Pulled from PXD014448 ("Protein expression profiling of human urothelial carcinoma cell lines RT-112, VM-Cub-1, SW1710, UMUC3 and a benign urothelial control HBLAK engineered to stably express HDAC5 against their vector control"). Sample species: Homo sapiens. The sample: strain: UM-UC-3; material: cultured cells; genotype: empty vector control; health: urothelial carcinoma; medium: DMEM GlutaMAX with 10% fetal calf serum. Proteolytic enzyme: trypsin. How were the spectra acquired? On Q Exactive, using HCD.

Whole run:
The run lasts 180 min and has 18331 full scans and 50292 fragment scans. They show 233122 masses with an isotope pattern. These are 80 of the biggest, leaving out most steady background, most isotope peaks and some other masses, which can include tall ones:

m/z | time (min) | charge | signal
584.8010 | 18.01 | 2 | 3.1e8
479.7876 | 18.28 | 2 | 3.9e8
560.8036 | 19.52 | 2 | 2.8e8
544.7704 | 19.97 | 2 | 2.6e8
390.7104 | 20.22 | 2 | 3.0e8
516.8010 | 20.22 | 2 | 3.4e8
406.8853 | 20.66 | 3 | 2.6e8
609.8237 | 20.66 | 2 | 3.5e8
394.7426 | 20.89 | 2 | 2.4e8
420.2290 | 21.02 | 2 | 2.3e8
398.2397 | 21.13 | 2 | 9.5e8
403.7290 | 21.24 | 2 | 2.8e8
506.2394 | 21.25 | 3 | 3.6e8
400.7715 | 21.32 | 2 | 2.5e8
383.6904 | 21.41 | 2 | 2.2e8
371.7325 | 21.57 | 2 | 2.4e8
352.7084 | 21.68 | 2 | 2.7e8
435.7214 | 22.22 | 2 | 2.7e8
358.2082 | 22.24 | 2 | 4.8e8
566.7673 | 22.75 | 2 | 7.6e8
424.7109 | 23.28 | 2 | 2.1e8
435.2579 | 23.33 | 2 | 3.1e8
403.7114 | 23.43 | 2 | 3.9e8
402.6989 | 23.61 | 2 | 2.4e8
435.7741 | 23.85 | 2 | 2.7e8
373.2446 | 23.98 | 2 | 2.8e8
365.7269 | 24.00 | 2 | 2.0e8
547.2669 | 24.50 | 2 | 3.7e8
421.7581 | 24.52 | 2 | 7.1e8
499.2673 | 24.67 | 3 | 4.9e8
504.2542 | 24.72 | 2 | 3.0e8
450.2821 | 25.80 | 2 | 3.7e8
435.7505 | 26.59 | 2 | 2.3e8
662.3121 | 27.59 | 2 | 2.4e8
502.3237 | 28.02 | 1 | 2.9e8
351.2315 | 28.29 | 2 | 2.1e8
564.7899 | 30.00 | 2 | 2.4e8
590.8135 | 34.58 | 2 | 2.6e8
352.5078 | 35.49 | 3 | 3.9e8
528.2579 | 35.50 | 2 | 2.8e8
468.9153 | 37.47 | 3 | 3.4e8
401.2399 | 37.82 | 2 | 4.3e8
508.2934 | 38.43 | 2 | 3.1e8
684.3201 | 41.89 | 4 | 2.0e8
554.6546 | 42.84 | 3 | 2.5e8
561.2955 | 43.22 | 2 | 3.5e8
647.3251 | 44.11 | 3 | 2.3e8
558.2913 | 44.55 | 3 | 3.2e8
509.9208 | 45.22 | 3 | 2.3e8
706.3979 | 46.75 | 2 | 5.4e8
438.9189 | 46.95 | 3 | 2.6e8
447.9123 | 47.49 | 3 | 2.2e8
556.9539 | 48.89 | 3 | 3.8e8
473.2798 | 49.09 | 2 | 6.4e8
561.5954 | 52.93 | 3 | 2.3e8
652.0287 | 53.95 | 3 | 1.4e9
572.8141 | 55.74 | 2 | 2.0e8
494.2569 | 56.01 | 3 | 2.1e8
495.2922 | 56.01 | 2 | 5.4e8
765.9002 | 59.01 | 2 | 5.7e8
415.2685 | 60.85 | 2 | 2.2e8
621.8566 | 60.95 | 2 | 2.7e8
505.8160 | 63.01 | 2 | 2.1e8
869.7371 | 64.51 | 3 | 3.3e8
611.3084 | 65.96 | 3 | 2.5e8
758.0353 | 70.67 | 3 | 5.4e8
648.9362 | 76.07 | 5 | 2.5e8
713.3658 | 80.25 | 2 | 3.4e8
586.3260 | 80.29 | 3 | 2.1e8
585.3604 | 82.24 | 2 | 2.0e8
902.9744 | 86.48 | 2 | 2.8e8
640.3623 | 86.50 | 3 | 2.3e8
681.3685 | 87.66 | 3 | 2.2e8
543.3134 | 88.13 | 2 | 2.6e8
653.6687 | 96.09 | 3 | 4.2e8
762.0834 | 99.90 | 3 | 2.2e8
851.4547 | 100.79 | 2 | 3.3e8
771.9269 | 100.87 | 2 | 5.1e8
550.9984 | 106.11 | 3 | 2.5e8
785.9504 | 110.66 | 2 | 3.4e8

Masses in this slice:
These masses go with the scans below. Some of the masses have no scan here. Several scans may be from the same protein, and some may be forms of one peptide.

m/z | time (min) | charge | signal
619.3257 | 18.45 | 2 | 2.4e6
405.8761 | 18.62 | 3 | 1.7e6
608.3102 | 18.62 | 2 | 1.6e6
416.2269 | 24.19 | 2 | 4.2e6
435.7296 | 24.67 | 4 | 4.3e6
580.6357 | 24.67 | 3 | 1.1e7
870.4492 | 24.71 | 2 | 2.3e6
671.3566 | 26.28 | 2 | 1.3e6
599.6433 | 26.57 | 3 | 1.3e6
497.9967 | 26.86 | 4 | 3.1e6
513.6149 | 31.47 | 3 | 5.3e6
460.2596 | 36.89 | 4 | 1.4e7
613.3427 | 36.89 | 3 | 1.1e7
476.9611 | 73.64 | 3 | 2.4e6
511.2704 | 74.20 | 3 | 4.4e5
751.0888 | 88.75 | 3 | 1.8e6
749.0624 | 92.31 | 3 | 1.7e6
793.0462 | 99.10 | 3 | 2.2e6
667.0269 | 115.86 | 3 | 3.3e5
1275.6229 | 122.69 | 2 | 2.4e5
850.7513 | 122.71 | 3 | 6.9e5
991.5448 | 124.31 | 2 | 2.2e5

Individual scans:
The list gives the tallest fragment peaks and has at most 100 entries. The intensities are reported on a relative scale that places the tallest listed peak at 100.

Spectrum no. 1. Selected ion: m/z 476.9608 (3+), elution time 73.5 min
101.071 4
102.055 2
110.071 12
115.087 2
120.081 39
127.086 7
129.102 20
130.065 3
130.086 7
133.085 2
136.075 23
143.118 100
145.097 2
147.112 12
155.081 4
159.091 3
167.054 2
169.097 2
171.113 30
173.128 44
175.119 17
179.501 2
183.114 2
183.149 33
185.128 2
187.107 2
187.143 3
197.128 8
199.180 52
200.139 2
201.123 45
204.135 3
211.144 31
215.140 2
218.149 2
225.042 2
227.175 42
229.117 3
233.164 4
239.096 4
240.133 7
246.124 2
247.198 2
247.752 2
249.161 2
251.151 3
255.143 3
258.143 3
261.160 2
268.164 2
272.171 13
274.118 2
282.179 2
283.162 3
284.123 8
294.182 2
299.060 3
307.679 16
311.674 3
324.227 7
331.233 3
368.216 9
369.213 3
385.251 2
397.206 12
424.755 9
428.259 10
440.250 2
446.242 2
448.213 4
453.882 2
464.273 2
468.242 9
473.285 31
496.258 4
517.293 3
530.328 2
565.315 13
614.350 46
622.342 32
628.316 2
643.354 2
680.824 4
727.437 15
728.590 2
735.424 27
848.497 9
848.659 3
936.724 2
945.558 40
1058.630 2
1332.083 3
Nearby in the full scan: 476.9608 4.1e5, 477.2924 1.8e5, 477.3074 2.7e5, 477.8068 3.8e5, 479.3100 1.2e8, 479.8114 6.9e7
Assignments: 175.119 (y1 +R), 272.171 (y2 +P), 428.259 (y4 +GV), 565.315 (y5 +H), 283.162 (y5^2+), 622.342 (y6 +G), 311.674 (y6^2+), 735.424 (y7 +L), 368.216 (y7^2+), 848.497 (y8 +L), 424.755 (y8^2+), 945.558 (y9 +P), 473.285 (y9^2+), 171.113 (b2 +AV), 258.143 (b3 +S), 1058.630 (b11), 255.143 (y2-NH3), 240.133 (b3-H2O), 143.118 (a2), 324.227 (internal ILP), 110.071 (immonium H)
Best hit: AVSILPLLGHGVPR
Conf.: very high, 99%

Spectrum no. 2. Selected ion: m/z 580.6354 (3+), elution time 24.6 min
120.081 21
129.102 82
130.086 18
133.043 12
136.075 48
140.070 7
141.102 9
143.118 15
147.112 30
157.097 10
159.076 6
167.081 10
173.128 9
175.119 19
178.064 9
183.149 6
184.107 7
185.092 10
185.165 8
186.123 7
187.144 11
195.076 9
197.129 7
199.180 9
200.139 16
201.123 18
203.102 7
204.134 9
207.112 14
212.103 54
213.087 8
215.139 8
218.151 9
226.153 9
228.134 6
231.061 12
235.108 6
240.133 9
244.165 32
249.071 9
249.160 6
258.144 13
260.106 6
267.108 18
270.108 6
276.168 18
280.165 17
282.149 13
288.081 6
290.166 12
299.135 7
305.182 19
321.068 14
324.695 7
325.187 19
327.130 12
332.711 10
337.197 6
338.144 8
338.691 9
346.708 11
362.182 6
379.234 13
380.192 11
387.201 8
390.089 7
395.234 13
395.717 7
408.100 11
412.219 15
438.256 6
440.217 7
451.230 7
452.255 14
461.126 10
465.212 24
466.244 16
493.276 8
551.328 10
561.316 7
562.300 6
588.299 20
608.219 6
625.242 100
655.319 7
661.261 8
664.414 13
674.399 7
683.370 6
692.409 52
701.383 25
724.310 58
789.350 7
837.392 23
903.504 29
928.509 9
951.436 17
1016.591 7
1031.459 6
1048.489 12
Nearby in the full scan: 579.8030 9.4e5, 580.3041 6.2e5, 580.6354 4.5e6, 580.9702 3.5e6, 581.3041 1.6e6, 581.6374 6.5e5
Assignments: 147.112 (y1 +K), 218.151 (y2 +A), 305.182 (y3 +S), 465.212 (y4 +C[Carbamidomethyl]), 625.242 (y5 +C[Carbamidomethyl]), 724.310 (y6 +V), 837.392 (y7 +L), 951.436 (y8 +N), 1048.489 (y9 +P), 200.139 (b2 +KA), 337.197 (b3 +H), 466.244 (b4 +E), 290.166 (b5^2+ +I), 692.409 (b6 +L), 346.708 (b6^2+), 395.234 (b7^2+ +P), 903.504 (b8 +N), 452.255 (b8^2+), 1016.591 (b9 +L), 129.102 (y1-H2O), 130.086 (y1-NH3), 201.123 (y2-NH3), 608.219 (y5-NH3), 1031.459 (y9-NH3), 561.316 (b5-H2O), 562.300 (b5-NH3), 674.399 (b6-H2O), 664.414 (a6), 325.187 (internal LPN), 338.144 (internal AHE), 362.182 (internal HEI-H2O), 380.192 (internal HEI), 390.089 (internal C[Carbamidomethyl]C[Carbamidomethyl]S-H2O), 408.100 (internal C[Carbamidomethyl]C[Carbamidomethyl]S), 451.230 (internal AHEI), 493.276 (internal HEIL), 133.043 (immonium C(cam))
Best hit: KAHEILPNLVC[Carbamidomethyl]C[Carbamidomethyl]SAK
Conf.: very high, 99%

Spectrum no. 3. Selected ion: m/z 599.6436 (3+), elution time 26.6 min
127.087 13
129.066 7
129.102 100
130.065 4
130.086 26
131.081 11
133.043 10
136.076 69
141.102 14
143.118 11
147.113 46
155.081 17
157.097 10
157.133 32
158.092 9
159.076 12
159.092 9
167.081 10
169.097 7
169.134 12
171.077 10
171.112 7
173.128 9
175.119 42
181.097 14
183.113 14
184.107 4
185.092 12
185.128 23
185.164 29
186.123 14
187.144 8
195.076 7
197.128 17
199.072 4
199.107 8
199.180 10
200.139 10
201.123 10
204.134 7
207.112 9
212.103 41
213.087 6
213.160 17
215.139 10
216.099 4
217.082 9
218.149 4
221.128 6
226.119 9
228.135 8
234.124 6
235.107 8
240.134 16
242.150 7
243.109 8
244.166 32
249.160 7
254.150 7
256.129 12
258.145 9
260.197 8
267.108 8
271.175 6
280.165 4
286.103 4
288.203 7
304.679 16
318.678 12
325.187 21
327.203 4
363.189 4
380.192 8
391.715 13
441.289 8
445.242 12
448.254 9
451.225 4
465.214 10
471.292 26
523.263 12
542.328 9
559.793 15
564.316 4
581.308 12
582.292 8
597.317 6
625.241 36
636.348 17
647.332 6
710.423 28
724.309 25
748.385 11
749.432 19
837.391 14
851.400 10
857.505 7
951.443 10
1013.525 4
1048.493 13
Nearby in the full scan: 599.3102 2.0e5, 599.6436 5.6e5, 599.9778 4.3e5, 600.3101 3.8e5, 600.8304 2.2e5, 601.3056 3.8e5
Relative to scan 2, the neutral mass is about 57.02 Da heavier. Recurring here: that scan's y1, y2, y4, y5, y6, y7, y8 and y9. Moved by the same mass, divided by the ion's charge: that scan's b4 to 523.263, b5^2+ to 318.678, b6 to 749.432.
Assignments: 147.113 (y1 +K), 218.149 (y2 +A), 465.214 (y4 +C[Carbamidomethyl]S), 625.241 (y5 +C[Carbamidomethyl]), 724.309 (y6 +V), 837.391 (y7 +L), 951.443 (y8 +N), 1048.493 (y9 +P), 186.123 (b1 +[Carbamidomethyl]-K), 523.263 (b4 +AHE), 636.348 (b5 +I), 318.678 (b5^2+), 749.432 (b6 +L), 129.102 (y1-H2O), 130.086 (y1-NH3), 200.139 (y2-H2O), 201.123 (y2-NH3), 240.134 (b2-NH3), 325.187 (internal LPN), 327.203 (internal NLV), 380.192 (internal HEI), 133.043 (immonium C(cam))
Best hit: [Carbamidomethyl]-KAHEILPNLVC[Carbamidomethyl]C[Carbamidomethyl]SAK
Conf.: low, 60%
Alternatives: K[Carbamidomethyl]AHEILPNLVC[Carbamidomethyl]C[Carbamidomethyl]SAK [very low, 10%]; other [very low, 30%]
The doubt is over which residue is modified.

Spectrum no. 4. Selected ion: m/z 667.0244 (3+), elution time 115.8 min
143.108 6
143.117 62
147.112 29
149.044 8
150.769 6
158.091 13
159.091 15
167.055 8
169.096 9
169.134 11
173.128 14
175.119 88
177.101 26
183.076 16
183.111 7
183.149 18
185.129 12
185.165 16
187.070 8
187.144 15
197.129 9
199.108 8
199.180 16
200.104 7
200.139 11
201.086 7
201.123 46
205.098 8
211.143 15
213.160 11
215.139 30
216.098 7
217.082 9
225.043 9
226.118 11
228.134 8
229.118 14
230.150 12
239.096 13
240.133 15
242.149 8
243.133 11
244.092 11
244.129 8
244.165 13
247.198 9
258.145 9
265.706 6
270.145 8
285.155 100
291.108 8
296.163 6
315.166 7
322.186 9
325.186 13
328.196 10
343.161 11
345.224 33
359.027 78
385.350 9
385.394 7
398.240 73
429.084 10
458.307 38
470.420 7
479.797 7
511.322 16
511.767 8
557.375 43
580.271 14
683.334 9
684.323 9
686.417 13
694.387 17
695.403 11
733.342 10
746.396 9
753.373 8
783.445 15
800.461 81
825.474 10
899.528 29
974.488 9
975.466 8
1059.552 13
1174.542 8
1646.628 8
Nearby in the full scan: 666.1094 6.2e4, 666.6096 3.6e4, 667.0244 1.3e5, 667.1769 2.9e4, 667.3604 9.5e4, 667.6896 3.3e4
Assignments: 175.119 (y1 +R), 345.224 (y3 +GI), 458.307 (y4 +I), 557.375 (y5 +V), 686.417 (y6 +E), 800.461 (y7 +N), 899.528 (y8 +V), 1059.552 (y9 +C[Carbamidomethyl]), 285.155 (b2 +[Carbamidomethyl]-LN), 398.240 (b3 +I), 511.322 (b4 +I), 825.474 (b7 +SNL), 158.091 (y1-NH3), 328.196 (y3-NH3), 694.387 (b6-H2O), 143.117 (a1), 173.128 (internal IS-CO), 183.111 (internal IS-H2O), 185.165 (internal VI-CO), 200.139 (internal NI-CO), 201.123 (internal IS), 213.160 (internal VI), 216.098 (internal NE-CO), 228.134 (internal NI), 229.118 (internal LD), 244.092 (internal NE), 315.166 (internal ISN), 343.161 (internal NLD)
Best hit: [Carbamidomethyl]-LNIISNLDC[Carbamidomethyl]VNEVIGIR
Conf.: moderate, 75%
Alternatives: other [very low, 25%]

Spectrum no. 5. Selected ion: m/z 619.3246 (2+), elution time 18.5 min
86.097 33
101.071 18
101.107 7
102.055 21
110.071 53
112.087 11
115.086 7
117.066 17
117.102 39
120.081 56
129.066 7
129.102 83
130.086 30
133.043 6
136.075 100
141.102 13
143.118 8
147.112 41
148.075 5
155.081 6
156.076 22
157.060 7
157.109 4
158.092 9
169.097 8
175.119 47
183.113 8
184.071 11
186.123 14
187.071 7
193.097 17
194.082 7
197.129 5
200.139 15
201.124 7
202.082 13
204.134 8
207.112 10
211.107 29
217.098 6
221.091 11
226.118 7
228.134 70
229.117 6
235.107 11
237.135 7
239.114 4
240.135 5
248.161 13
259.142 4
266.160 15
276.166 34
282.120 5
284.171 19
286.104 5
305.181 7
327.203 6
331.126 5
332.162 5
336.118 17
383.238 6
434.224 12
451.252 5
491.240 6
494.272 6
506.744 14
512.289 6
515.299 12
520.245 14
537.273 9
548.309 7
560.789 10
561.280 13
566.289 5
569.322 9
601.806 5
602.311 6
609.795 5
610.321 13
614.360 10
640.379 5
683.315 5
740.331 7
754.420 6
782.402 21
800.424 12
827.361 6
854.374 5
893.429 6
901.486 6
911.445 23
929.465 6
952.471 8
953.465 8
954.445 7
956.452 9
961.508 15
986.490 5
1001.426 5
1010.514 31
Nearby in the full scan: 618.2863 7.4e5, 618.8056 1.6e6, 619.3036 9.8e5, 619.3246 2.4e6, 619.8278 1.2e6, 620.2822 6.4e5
Assignments: 147.112 (y1 +K), 248.161 (y2 +T), 434.224 (y4 +GE), 782.402 (y6 +YK[Carbamidomethyl]), 911.445 (y7 +E), 1010.514 (y8 +V), 228.134 (b2 +VQ), 327.203 (b3 +V), 129.102 (y1-H2O), 130.086 (y1-NH3), 602.311 (y5-NH3), 893.429 (y7-H2O), 560.789 (y9-H2O^2+), 561.280 (y9-NH3^2+), 211.107 (b2-NH3), 200.139 (a2), 610.321 (precursor-H2O^2+), 101.071 (immonium Q), 101.107 (immonium K), 102.055 (immonium E), 136.075 (immonium Y)
Best hit: VQVEYK[Carbamidomethyl]GETK
Conf.: moderate, 65%
Alternatives: VQVEYKGE[Carbamidomethyl]TK [very low, 10%]; other [very low, 25%]
The doubt is over which residue is modified.

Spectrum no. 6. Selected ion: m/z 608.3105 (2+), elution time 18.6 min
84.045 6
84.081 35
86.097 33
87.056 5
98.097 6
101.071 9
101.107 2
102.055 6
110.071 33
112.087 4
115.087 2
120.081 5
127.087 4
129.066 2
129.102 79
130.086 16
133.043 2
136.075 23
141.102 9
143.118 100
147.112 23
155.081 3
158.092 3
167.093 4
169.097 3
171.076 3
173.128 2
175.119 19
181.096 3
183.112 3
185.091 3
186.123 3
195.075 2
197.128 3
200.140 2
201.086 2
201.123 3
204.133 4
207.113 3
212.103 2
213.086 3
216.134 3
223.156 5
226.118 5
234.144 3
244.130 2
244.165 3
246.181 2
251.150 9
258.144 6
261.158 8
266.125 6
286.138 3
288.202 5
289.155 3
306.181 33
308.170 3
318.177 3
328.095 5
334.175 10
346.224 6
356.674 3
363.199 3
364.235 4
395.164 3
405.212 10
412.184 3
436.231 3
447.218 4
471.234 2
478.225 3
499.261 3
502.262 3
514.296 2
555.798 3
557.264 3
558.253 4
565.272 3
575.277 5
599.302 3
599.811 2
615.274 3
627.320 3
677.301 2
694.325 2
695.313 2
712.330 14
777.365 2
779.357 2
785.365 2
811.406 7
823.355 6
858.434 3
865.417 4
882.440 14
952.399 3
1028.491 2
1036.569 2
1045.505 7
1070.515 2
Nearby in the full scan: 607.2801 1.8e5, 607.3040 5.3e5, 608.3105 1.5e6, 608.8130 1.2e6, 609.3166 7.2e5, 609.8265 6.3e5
Assignments: 147.112 (y1 +K), 261.158 (y2 +N), 318.177 (y3 +G), 447.218 (y4 +E), 575.277 (y5 +Q), 712.330 (y6 +H), 356.674 (y6^2+), 811.406 (y7 +V), 882.440 (y8 +A), 1045.505 (y9 +Y), 334.175 (b2 +[Carbamidomethyl]-LY), 405.212 (b3 +A), 129.102 (y1-H2O), 130.086 (y1-NH3), 244.130 (y2-NH3), 557.264 (y5-H2O), 558.253 (y5-NH3), 694.325 (y6-H2O), 695.313 (y6-NH3), 865.417 (y8-NH3), 143.118 (a1), 306.181 (a2), 599.302 (precursor-H2O^2+), 266.125 (internal HQ), 308.170 (internal AVH), 395.164 (internal HQE), 436.231 (internal AVHQ), 471.234 (internal YAVH), 84.045 (immonium E-H2O), 84.081 (immonium K-NH3), 86.097 (immonium L/I), 87.056 (immonium N), 101.071 (immonium Q), 101.107 (immonium K), 102.055 (immonium E), 110.071 (immonium H), 136.075 (immonium Y)
Best hit: [Carbamidomethyl]-LYAVHQEGNK
Conf.: high, 90%

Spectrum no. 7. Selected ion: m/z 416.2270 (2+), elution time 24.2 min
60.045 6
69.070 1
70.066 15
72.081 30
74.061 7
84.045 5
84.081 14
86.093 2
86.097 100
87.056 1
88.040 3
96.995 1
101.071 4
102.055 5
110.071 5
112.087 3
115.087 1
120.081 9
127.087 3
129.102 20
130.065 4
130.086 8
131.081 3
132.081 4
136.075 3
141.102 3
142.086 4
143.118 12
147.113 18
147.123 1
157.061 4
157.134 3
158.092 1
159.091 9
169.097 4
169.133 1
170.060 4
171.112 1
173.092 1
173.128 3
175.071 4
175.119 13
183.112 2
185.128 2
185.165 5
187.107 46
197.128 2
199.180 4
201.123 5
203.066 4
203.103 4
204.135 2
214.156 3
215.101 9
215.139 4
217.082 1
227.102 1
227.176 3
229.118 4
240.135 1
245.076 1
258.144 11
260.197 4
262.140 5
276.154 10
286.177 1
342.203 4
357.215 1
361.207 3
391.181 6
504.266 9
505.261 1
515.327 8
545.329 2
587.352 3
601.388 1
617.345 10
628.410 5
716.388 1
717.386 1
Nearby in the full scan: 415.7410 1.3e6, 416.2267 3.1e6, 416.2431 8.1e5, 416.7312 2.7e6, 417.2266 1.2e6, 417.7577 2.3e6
Assignments: 147.113 (y1 +K), 276.154 (y2 +E), 391.181 (y3 +D), 504.266 (y4 +L), 617.345 (y5 +I), 215.101 (b2 +DV), 129.102 (y1-H2O), 130.086 (y1-NH3), 258.144 (y2-H2O), 88.040 (a1), 187.107 (a2), 199.180 (internal IL-CO), 201.123 (internal LD-CO), 217.082 (internal DE-CO), 227.176 (internal IL), 229.118 (internal LD), 245.076 (internal DE), 342.203 (internal ILD), 72.081 (immonium V), 84.045 (immonium E-H2O), 84.081 (immonium K-NH3), 86.097 (immonium L/I), 102.055 (immonium E)
Best hit: DVILDEK
Conf.: very high, 98%

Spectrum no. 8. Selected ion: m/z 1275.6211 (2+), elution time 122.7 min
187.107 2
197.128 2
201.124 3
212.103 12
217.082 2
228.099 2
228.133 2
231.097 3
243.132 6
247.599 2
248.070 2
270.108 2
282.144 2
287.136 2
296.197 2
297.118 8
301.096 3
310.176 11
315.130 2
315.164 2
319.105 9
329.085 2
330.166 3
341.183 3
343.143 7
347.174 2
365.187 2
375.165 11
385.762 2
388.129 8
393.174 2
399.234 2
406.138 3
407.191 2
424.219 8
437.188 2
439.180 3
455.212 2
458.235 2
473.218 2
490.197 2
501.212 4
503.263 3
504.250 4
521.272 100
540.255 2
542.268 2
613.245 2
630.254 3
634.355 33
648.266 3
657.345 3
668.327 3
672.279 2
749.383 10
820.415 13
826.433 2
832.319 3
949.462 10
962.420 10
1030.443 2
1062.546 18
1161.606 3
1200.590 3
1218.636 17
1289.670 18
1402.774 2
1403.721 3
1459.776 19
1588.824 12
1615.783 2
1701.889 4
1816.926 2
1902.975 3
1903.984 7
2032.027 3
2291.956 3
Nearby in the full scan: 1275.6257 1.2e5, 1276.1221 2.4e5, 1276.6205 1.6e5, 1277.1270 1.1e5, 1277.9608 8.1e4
Assignments: 310.176 (y2 +YK), 424.219 (y3 +N), 521.272 (y4 +P), 634.355 (y5 +L), 749.383 (y6 +D), 820.415 (y7 +A), 949.462 (y8 +E), 1062.546 (y9 +L), 1161.606 (y10 +V), 1218.636 (y11 +G), 1289.670 (y12 +A), 1402.774 (y13 +L), 1459.776 (y14 +G), 1588.824 (y15 +E), 1701.889 (y16 +L), 1902.975 (y18 +SN), 2032.027 (y19 +E), 319.105 (b3 +SAC[Carbamidomethyl]), 406.138 (b4 +S), 648.266 (b6 +LE), 962.420 (b9 +SNL), 407.191 (y3-NH3), 503.263 (y4-H2O), 504.250 (y4-NH3), 301.096 (b3-H2O), 388.129 (b4-H2O), 501.212 (b5-H2O), 630.254 (b6-H2O), 832.319 (b8-NH3), 201.124 (internal SL), 212.103 (internal PN), 217.082 (internal ES), 228.133 (internal NL), 243.132 (internal LE), 248.070 (internal C[Carbamidomethyl]S), 315.164 (internal SNL), 330.166 (internal SLE), 375.165 (internal PNY), 490.197 (internal C[Carbamidomethyl]SLE), 1903.984 (y18 13C)
Best hit: SAC[Carbamidomethyl]SLESNLEGLAGVLEADLPNYK
Conf.: very high, 99%

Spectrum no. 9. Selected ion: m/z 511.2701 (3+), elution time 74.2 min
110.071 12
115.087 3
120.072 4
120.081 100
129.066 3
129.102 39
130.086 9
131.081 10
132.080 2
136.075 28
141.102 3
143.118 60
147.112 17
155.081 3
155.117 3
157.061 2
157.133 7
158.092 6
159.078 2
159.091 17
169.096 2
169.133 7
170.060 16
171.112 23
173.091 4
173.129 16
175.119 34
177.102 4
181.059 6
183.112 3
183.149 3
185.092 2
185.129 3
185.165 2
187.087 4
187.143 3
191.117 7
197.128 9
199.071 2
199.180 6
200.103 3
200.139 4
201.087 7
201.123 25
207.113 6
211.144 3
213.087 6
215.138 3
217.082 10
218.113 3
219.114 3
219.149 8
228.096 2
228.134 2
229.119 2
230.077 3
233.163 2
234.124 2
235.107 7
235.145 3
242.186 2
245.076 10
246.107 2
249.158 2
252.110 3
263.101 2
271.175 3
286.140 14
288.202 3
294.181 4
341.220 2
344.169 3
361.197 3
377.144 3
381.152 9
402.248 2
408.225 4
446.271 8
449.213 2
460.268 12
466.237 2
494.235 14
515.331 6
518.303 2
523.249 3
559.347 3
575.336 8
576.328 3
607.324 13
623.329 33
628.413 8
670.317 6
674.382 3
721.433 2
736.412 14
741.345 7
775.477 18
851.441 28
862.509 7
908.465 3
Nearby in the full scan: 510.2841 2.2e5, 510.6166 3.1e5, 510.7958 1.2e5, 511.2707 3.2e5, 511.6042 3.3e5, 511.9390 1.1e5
Assignments: 147.112 (y1 +K), 294.181 (y2 +F), 408.225 (y3 +N), 523.249 (y4 +D), 670.317 (y5 +F), 741.345 (y6 +A), 576.328 (y10^2+), 252.110 (b3 +GGH), 381.152 (b4 +E), 494.235 (b5 +I), 607.324 (b6 +I), 129.102 (y1-H2O), 130.086 (y1-NH3), 908.465 (y8-NH3), 377.144 (internal FDN), 110.071 (immonium H), 120.081 (immonium F)
Best hit: GGHEIILAAFDNFK
Conf.: very high, 99%
Probable second peptide in the scan: GLDIYVWR (2+), giving 171.112 (b2), 175.119 (y1), 286.140 (b3), 361.197 (y2), 460.268 (y3), 623.329 (y4), 736.412 (y5), 851.441 (y6)

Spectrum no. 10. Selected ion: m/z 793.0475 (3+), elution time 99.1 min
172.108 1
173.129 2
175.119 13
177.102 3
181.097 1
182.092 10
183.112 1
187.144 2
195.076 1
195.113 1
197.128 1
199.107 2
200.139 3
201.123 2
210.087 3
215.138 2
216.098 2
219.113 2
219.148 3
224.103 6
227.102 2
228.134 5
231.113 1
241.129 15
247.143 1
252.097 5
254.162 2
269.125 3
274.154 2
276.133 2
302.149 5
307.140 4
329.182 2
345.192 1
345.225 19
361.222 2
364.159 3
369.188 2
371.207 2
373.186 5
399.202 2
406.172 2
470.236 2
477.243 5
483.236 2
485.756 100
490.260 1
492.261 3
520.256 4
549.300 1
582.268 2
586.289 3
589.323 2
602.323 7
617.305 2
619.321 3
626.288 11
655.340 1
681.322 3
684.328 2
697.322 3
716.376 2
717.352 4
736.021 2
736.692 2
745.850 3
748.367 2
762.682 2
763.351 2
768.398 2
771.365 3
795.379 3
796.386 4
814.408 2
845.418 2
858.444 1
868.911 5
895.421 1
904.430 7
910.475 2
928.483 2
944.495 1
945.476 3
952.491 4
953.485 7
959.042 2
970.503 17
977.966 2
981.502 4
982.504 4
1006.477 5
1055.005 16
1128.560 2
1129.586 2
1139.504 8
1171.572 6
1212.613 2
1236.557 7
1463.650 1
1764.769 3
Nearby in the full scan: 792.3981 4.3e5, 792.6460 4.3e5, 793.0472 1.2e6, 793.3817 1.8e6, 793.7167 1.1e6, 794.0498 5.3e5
Assignments: 175.119 (y1 +R), 345.225 (y3 +AV), 602.323 (y6 +AAD), 717.352 (y7 +D), 970.503 (y9 +PR), 485.756 (y9^2+), 681.322 (y12^2+ +FED), 745.850 (y13^2+ +E), 795.379 (y14^2+ +V), 868.911 (y15^2+ +F), 904.430 (y16^2+ +A), 977.966 (y17^2+ +F), 1006.477 (y18^2+ +G), 1055.005 (y19^2+ +P), 736.021 (y20^3+ +P), 269.125 (b2 +[Carbamidomethyl]-NP), 952.491 (y9-H2O), 953.485 (y9-NH3), 477.243 (y9-NH3^2+), 895.421 (y16-H2O^2+), 252.097 (b2-NH3), 406.172 (b4-NH3), 241.129 (a2), 195.113 (internal PP), 219.113 (internal FA), 219.148 (internal FV-CO), 247.143 (internal FV), 254.162 (internal PR), 276.133 (internal GFA), 302.149 (internal PGF), 369.188 (internal DPR), 373.186 (internal PGFA), 399.202 (internal PPGF), 470.236 (internal PPGFA), 520.256 (internal PGFAF), 617.305 (internal PPGFAF), 619.321 (internal PGFAFV), 626.288 (internal PRDAAD)
Best hit: [Carbamidomethyl]-NPPGFAFVEFEDPRDAADAVR
Conf.: moderate, 65%
Alternatives: other [very low, 35%]

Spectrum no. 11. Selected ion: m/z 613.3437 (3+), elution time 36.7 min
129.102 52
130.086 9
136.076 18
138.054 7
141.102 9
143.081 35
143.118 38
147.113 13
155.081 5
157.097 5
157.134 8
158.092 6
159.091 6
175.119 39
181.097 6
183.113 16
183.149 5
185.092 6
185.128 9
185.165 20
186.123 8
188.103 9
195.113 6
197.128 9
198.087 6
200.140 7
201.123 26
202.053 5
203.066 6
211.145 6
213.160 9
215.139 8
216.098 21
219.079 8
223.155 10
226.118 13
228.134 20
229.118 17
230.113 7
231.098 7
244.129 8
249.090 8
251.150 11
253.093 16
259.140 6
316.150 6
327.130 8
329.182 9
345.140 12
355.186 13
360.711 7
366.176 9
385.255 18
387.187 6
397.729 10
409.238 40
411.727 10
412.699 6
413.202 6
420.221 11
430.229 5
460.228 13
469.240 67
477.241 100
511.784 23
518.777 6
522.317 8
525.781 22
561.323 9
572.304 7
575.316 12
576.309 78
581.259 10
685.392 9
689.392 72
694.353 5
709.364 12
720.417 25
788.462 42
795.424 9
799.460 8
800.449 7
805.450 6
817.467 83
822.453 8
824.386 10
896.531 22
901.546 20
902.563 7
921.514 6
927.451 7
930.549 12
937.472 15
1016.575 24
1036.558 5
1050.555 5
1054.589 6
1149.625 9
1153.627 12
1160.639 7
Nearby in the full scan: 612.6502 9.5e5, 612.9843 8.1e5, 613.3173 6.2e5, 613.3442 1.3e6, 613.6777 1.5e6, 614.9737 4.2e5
Assignments: 175.119 (y1 +R), 420.221 (y4 +GST), 477.241 (y5 +G), 576.309 (y6 +V), 689.392 (y7 +L), 788.462 (y8 +V), 901.546 (y9 +I), 1016.575 (y10 +D), 1153.627 (y11 +H), 805.450 (y15^2+), 229.118 (b2 +LD), 572.304 (b5 +KSQ), 685.392 (b6 +I), 822.453 (b7 +H), 411.727 (b7^2+), 937.472 (b8 +D), 469.240 (b8^2+), 1050.555 (b9 +I), 525.781 (b9^2+), 1149.625 (b10 +V), 575.316 (b10^2+), 158.092 (y1-NH3), 259.140 (y2-NH3), 201.123 (a2), 129.102 (internal VG-CO), 157.097 (internal VG), 185.165 (internal IV-CO), 188.103 (internal SQ-CO), 198.087 (internal SQ-H2O), 213.160 (internal IV), 216.098 (internal SQ), 223.155 (internal IH-CO), 244.129 (internal DK), 251.150 (internal IH), 253.093 (internal HD), 329.182 (internal SQI), 366.176 (internal IHD)
Best hit: LDKSQIHDIVLVGGSTR
Conf.: very high, 99%
Probable second peptide in the scan: AASDIAM[Oxidation]TELPPTHPIR (3+), giving 143.081 (b2), 230.113 (b3), 345.140 (b4), 385.255 (y3), 522.317 (y4), 720.417 (y6), 817.467 (y7), 930.549 (y8), 1160.639 (y10)

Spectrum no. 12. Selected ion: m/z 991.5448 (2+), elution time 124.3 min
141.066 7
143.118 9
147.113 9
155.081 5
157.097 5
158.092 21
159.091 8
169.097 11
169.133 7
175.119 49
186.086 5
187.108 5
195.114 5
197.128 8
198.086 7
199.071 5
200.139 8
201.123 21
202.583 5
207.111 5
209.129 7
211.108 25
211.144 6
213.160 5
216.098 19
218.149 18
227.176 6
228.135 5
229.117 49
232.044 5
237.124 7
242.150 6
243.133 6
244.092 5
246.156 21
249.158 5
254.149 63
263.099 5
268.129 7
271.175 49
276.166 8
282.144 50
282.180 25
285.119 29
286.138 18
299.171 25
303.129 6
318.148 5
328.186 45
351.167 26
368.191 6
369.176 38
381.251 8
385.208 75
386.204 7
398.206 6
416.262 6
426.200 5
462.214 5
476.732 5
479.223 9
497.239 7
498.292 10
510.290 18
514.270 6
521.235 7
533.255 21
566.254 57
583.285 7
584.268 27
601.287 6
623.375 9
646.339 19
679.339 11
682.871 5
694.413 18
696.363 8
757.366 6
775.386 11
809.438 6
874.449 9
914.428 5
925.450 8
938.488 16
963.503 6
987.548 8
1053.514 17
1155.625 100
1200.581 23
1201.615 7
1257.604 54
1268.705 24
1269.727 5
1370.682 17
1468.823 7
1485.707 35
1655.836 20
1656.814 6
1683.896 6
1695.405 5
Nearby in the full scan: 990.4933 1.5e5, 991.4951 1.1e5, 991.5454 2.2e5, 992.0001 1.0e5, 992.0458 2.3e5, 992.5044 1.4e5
Assignments: 147.113 (y1 +K), 218.149 (y2 +A), 462.214 (y4 +ED), 533.255 (y5 +A), 646.339 (y6 +L), 775.386 (y7 +E), 874.449 (y8 +V), 1155.625 (y11 +PAI), 1268.705 (y12 +L), 1468.823 (y14 +SL), 1683.896 (y16 +SQ), 186.086 (b1 +[Carbamidomethyl]-Q), 299.171 (b2 +L), 386.204 (b3 +S), 601.287 (b5 +QS), 200.139 (y2-H2O), 201.123 (y2-NH3), 757.366 (y7-H2O), 282.144 (b2-NH3), 368.191 (b3-H2O), 369.176 (b3-NH3), 497.239 (b4-NH3), 583.285 (b5-H2O), 584.268 (b5-NH3), 696.363 (b6-H2O), 158.092 (a1), 271.175 (a2), 282.180 (internal LPA), 285.119 (internal SQS-H2O), 303.129 (internal SQS), 381.251 (internal PAIV), 510.290 (internal PAIVE), 623.375 (internal PAIVEL)
Best hit: [Carbamidomethyl]-QLSQSLLPAIVELAEDAK
Conf.: high, 90%

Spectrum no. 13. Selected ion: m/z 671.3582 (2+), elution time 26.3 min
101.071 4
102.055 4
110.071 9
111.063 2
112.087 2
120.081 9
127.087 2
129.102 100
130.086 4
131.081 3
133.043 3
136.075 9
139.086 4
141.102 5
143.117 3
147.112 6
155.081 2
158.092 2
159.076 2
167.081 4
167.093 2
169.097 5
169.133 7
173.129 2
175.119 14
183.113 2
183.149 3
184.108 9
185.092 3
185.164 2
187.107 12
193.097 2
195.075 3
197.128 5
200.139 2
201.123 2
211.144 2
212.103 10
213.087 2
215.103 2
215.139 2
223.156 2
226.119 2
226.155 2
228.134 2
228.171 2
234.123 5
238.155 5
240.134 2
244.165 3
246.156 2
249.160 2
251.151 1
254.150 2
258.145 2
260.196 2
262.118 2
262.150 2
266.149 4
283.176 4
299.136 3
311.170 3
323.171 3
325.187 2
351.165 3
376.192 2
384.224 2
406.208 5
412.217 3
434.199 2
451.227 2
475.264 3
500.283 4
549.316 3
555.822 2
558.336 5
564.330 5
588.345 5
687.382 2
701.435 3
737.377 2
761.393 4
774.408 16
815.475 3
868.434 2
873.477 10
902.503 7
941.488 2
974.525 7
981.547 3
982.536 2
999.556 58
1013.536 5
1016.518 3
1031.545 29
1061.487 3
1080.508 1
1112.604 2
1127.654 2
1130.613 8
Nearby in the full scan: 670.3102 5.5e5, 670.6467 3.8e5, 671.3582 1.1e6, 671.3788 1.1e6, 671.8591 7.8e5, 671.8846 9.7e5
Assignments: 175.119 (y1 +R), 246.156 (y2 +A), 558.336 (y5 +AQL), 687.382 (y6 +E), 774.408 (y7 +S), 873.477 (y8 +V), 974.525 (y9 +T), 1031.545 (y10 +G), 1130.613 (y11 +V), 212.103 (b2 +[Carbamidomethyl]-GP), 311.170 (b3 +V), 158.092 (y1-NH3), 1013.536 (y10-H2O), 1112.604 (y11-H2O), 451.227 (b5-H2O), 184.108 (a2), 283.176 (a3), 240.134 (internal VGT-H2O), 254.150 (internal PVG), 258.145 (internal VGT), 384.224 (internal AQLA), 101.071 (immonium Q), 102.055 (immonium E), 112.087 (immonium R-NH3)
Best hit: [Carbamidomethyl]-GPVGTVSEAQLAR
Conf.: low, 60%
Alternatives: other [low, 40%]

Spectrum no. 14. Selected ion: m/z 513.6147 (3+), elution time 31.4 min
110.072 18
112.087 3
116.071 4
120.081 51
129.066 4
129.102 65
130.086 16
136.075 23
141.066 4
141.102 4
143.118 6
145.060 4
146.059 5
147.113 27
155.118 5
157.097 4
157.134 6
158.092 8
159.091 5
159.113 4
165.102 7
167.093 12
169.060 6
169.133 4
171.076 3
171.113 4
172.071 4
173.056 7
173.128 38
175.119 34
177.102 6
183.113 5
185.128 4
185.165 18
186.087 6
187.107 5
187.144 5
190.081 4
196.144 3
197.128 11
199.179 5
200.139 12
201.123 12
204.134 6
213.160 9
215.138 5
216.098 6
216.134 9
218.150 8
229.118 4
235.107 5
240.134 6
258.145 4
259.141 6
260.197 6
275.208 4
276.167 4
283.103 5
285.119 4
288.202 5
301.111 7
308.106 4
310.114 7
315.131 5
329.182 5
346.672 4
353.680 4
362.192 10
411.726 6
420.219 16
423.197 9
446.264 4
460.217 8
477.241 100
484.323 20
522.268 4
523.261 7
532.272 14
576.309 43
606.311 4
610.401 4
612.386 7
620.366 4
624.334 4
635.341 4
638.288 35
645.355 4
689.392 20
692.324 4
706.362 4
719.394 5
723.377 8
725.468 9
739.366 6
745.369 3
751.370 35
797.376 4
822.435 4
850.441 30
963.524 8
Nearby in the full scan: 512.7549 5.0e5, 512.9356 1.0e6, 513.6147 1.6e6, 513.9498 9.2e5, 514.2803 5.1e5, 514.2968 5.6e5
Relative to scan 11, the neutral mass is about 299.19 Da lighter. Shared peaks include that scan's y1, y4, y5, y6 and y7. Moved by the same mass: that scan's b7 to 523.261 (b4 here), b8 to 638.288 (b5 here), b9 to 751.370 (b6 here), b10 to 850.441 (b7 here).
Assignments: 175.119 (y1 +R), 276.167 (y2 +T), 420.219 (y4 +GS), 477.241 (y5 +G), 576.309 (y6 +V), 689.392 (y7 +L), 216.098 (b2 +SQ), 329.182 (b3 +I), 523.261 (b4 +H[Carbamidomethyl]), 638.288 (b5 +D), 751.370 (b6 +I), 850.441 (b7 +V), 963.524 (b8 +L), 158.092 (y1-NH3), 259.141 (y2-NH3), 460.217 (y5-NH3), 723.377 (a6), 423.197 (internal IH[Carbamidomethyl]D), 522.268 (internal H[Carbamidomethyl]DIV), 110.072 (immonium H), 112.087 (immonium R-NH3)
Best hit: SQIH[Carbamidomethyl]DIVLVGGSTR
Conf.: low, 60%
Alternatives: [Carbamidomethyl]-SQIHDIVLVGGSTR [very low, 10%]; other [very low, 30%]
The doubt is over which residue is modified.

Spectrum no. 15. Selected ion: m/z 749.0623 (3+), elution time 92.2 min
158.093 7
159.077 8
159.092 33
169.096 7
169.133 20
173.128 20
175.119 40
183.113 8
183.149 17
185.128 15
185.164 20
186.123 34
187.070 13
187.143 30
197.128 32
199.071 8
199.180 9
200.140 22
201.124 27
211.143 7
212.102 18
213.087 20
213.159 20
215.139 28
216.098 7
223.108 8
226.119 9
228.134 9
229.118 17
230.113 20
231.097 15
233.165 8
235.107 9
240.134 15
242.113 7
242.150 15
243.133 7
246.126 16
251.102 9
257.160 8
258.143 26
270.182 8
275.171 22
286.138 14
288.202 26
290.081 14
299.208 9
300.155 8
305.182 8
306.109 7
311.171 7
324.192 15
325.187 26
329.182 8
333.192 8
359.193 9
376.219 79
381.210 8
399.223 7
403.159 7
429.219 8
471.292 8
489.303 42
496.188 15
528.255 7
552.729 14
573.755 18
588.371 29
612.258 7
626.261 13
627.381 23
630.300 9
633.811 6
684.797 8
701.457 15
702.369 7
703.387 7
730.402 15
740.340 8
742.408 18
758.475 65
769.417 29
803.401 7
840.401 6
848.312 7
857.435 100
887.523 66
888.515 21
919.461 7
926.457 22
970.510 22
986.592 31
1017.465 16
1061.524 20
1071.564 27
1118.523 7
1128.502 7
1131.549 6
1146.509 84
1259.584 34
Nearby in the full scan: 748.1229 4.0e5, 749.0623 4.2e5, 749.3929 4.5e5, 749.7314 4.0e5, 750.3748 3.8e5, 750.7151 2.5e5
Assignments: 275.171 (y2 +QK), 376.219 (y3 +T), 489.303 (y4 +L), 588.371 (y5 +V), 701.457 (y6 +L), 758.475 (y7 +G), 887.523 (y8 +E), 986.592 (y9 +V), 299.208 (b2 +K[Carbamidomethyl]L), 627.381 (b6), 742.408 (b7 +D), 857.435 (b8 +D), 429.219 (b8^2+), 1017.465 (b9 +C[Carbamidomethyl]), 1146.509 (b10 +E), 573.755 (b10^2+), 1259.584 (b11 +L), 630.300 (b11^2+), 257.160 (y2-H2O), 258.143 (y2-NH3), 359.193 (y3-NH3), 471.292 (y4-H2O), 840.401 (b8-NH3), 1128.502 (b10-H2O), 216.098 (internal GGT), 228.134 (internal LGG), 270.182 (internal GLV), 286.138 (internal VEG), 300.155 (internal EGL), 329.182 (internal LGGT), 399.223 (internal LVEG)
Best hit: K[Carbamidomethyl]LGGTIDDC[Carbamidomethyl]ELVEGLVLTQK
Conf.: low, 50%
Alternatives: [Carbamidomethyl]-KLGGTIDDC[Carbamidomethyl]ELVEGLVLTQK [low, 40%]
The doubt is over which residue is modified.

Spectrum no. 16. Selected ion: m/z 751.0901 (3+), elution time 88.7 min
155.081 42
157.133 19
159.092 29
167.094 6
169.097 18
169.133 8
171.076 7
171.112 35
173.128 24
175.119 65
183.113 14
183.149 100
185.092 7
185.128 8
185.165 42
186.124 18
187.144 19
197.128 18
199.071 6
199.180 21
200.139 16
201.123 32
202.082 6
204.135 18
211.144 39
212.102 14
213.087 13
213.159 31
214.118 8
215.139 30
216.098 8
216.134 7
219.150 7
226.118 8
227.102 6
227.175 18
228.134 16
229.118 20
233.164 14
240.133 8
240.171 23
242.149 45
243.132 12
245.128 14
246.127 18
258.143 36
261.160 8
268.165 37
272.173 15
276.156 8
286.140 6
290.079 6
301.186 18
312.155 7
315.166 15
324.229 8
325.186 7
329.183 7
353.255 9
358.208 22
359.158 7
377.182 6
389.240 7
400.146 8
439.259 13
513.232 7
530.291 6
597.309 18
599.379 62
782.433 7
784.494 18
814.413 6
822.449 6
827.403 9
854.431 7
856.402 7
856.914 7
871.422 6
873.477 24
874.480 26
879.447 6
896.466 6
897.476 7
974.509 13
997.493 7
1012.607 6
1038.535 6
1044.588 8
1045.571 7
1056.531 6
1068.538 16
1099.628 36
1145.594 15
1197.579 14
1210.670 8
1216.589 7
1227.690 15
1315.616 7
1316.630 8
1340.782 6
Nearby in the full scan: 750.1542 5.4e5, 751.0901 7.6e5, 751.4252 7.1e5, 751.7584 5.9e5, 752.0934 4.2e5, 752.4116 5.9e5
Assignments: 276.156 (y2 +EK), 389.240 (y3 +L), 599.379 (y5 +PI), 784.494 (y6 +K[Carbamidomethyl]), 1012.607 (y8 +EV), 1099.628 (y9 +S), 1227.690 (y10 +Q), 1340.782 (y11 +L), 171.112 (b2 +IG), 268.165 (b3 +P), 258.143 (y2-H2O), 1210.670 (y10-NH3), 240.171 (a3)
Best hit: IGPILDNSTLQSEVK[Carbamidomethyl]PILEK
Conf.: high, 90%

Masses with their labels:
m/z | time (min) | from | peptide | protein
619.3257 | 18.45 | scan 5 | VQVEYK[Carbamidomethyl]GETK (uncertain) | HSPA8 (or a close relative), if the peptide is right
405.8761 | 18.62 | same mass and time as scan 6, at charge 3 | [Carbamidomethyl]-LYAVHQEGNK | CCT8
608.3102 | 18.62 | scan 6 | [Carbamidomethyl]-LYAVHQEGNK | CCT8
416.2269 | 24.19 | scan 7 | DVILDEK | MYOF
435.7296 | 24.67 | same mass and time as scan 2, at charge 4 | KAHEILPNLVC[Carbamidomethyl]C[Carbamidomethyl]SAK | CCT8
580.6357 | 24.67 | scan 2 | KAHEILPNLVC[Carbamidomethyl]C[Carbamidomethyl]SAK | CCT8
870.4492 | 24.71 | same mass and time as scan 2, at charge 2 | KAHEILPNLVC[Carbamidomethyl]C[Carbamidomethyl]SAK | CCT8
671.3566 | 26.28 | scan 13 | [Carbamidomethyl]-GPVGTVSEAQLAR (uncertain) | MYOF, if the peptide is right
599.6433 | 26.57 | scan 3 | [Carbamidomethyl]-KAHEILPNLVC[Carbamidomethyl]C[Carbamidomethyl]SAK (uncertain) | CCT8, if the peptide is right
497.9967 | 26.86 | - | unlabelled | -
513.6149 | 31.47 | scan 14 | SQIH[Carbamidomethyl]DIVLVGGSTR (uncertain) | HSPA8, if the peptide is right
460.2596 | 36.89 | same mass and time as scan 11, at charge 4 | LDKSQIHDIVLVGGSTR | HSPA8
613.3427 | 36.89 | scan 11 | LDKSQIHDIVLVGGSTR | HSPA8
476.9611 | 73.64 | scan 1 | AVSILPLLGHGVPR | WBP11
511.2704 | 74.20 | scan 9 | GGHEIILAAFDNFK | FMNL3
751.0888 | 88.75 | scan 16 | IGPILDNSTLQSEVK[Carbamidomethyl]PILEK | PPP2R1A
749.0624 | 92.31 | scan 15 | K[Carbamidomethyl]LGGTIDDC[Carbamidomethyl]ELVEGLVLTQK (site uncertain) | CCT4
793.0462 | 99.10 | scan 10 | [Carbamidomethyl]-NPPGFAFVEFEDPRDAADAVR (uncertain) | SRSF3, if the peptide is right
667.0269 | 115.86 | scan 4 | [Carbamidomethyl]-LNIISNLDC[Carbamidomethyl]VNEVIGIR (uncertain) | PPP2R1A (or a close relative), if the peptide is right
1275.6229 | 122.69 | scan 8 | SAC[Carbamidomethyl]SLESNLEGLAGVLEADLPNYK | NCBP1
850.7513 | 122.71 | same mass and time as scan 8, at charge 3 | SAC[Carbamidomethyl]SLESNLEGLAGVLEADLPNYK | NCBP1
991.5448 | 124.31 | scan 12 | [Carbamidomethyl]-QLSQSLLPAIVELAEDAK | PPP2R1A (or a close relative)

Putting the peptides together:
- Scans 2 and 6: 2 peptides of T-complex protein 1 subunit theta (CCT8, P50990). These scans cover residues 138-152 and 467-476 of its 548 residues. Scan 3 may belong here too.
- Scans 12 and 16: 2 peptides of Serine/threonine-protein phosphatase 2A 65 kDa regulatory subunit A alpha isoform (PPP2R1A, P30153). These scans cover residues 399-416 and 547-566 of its 589 residues. 1 of the peptides could also come from a close relative. Scan 4 may belong here too.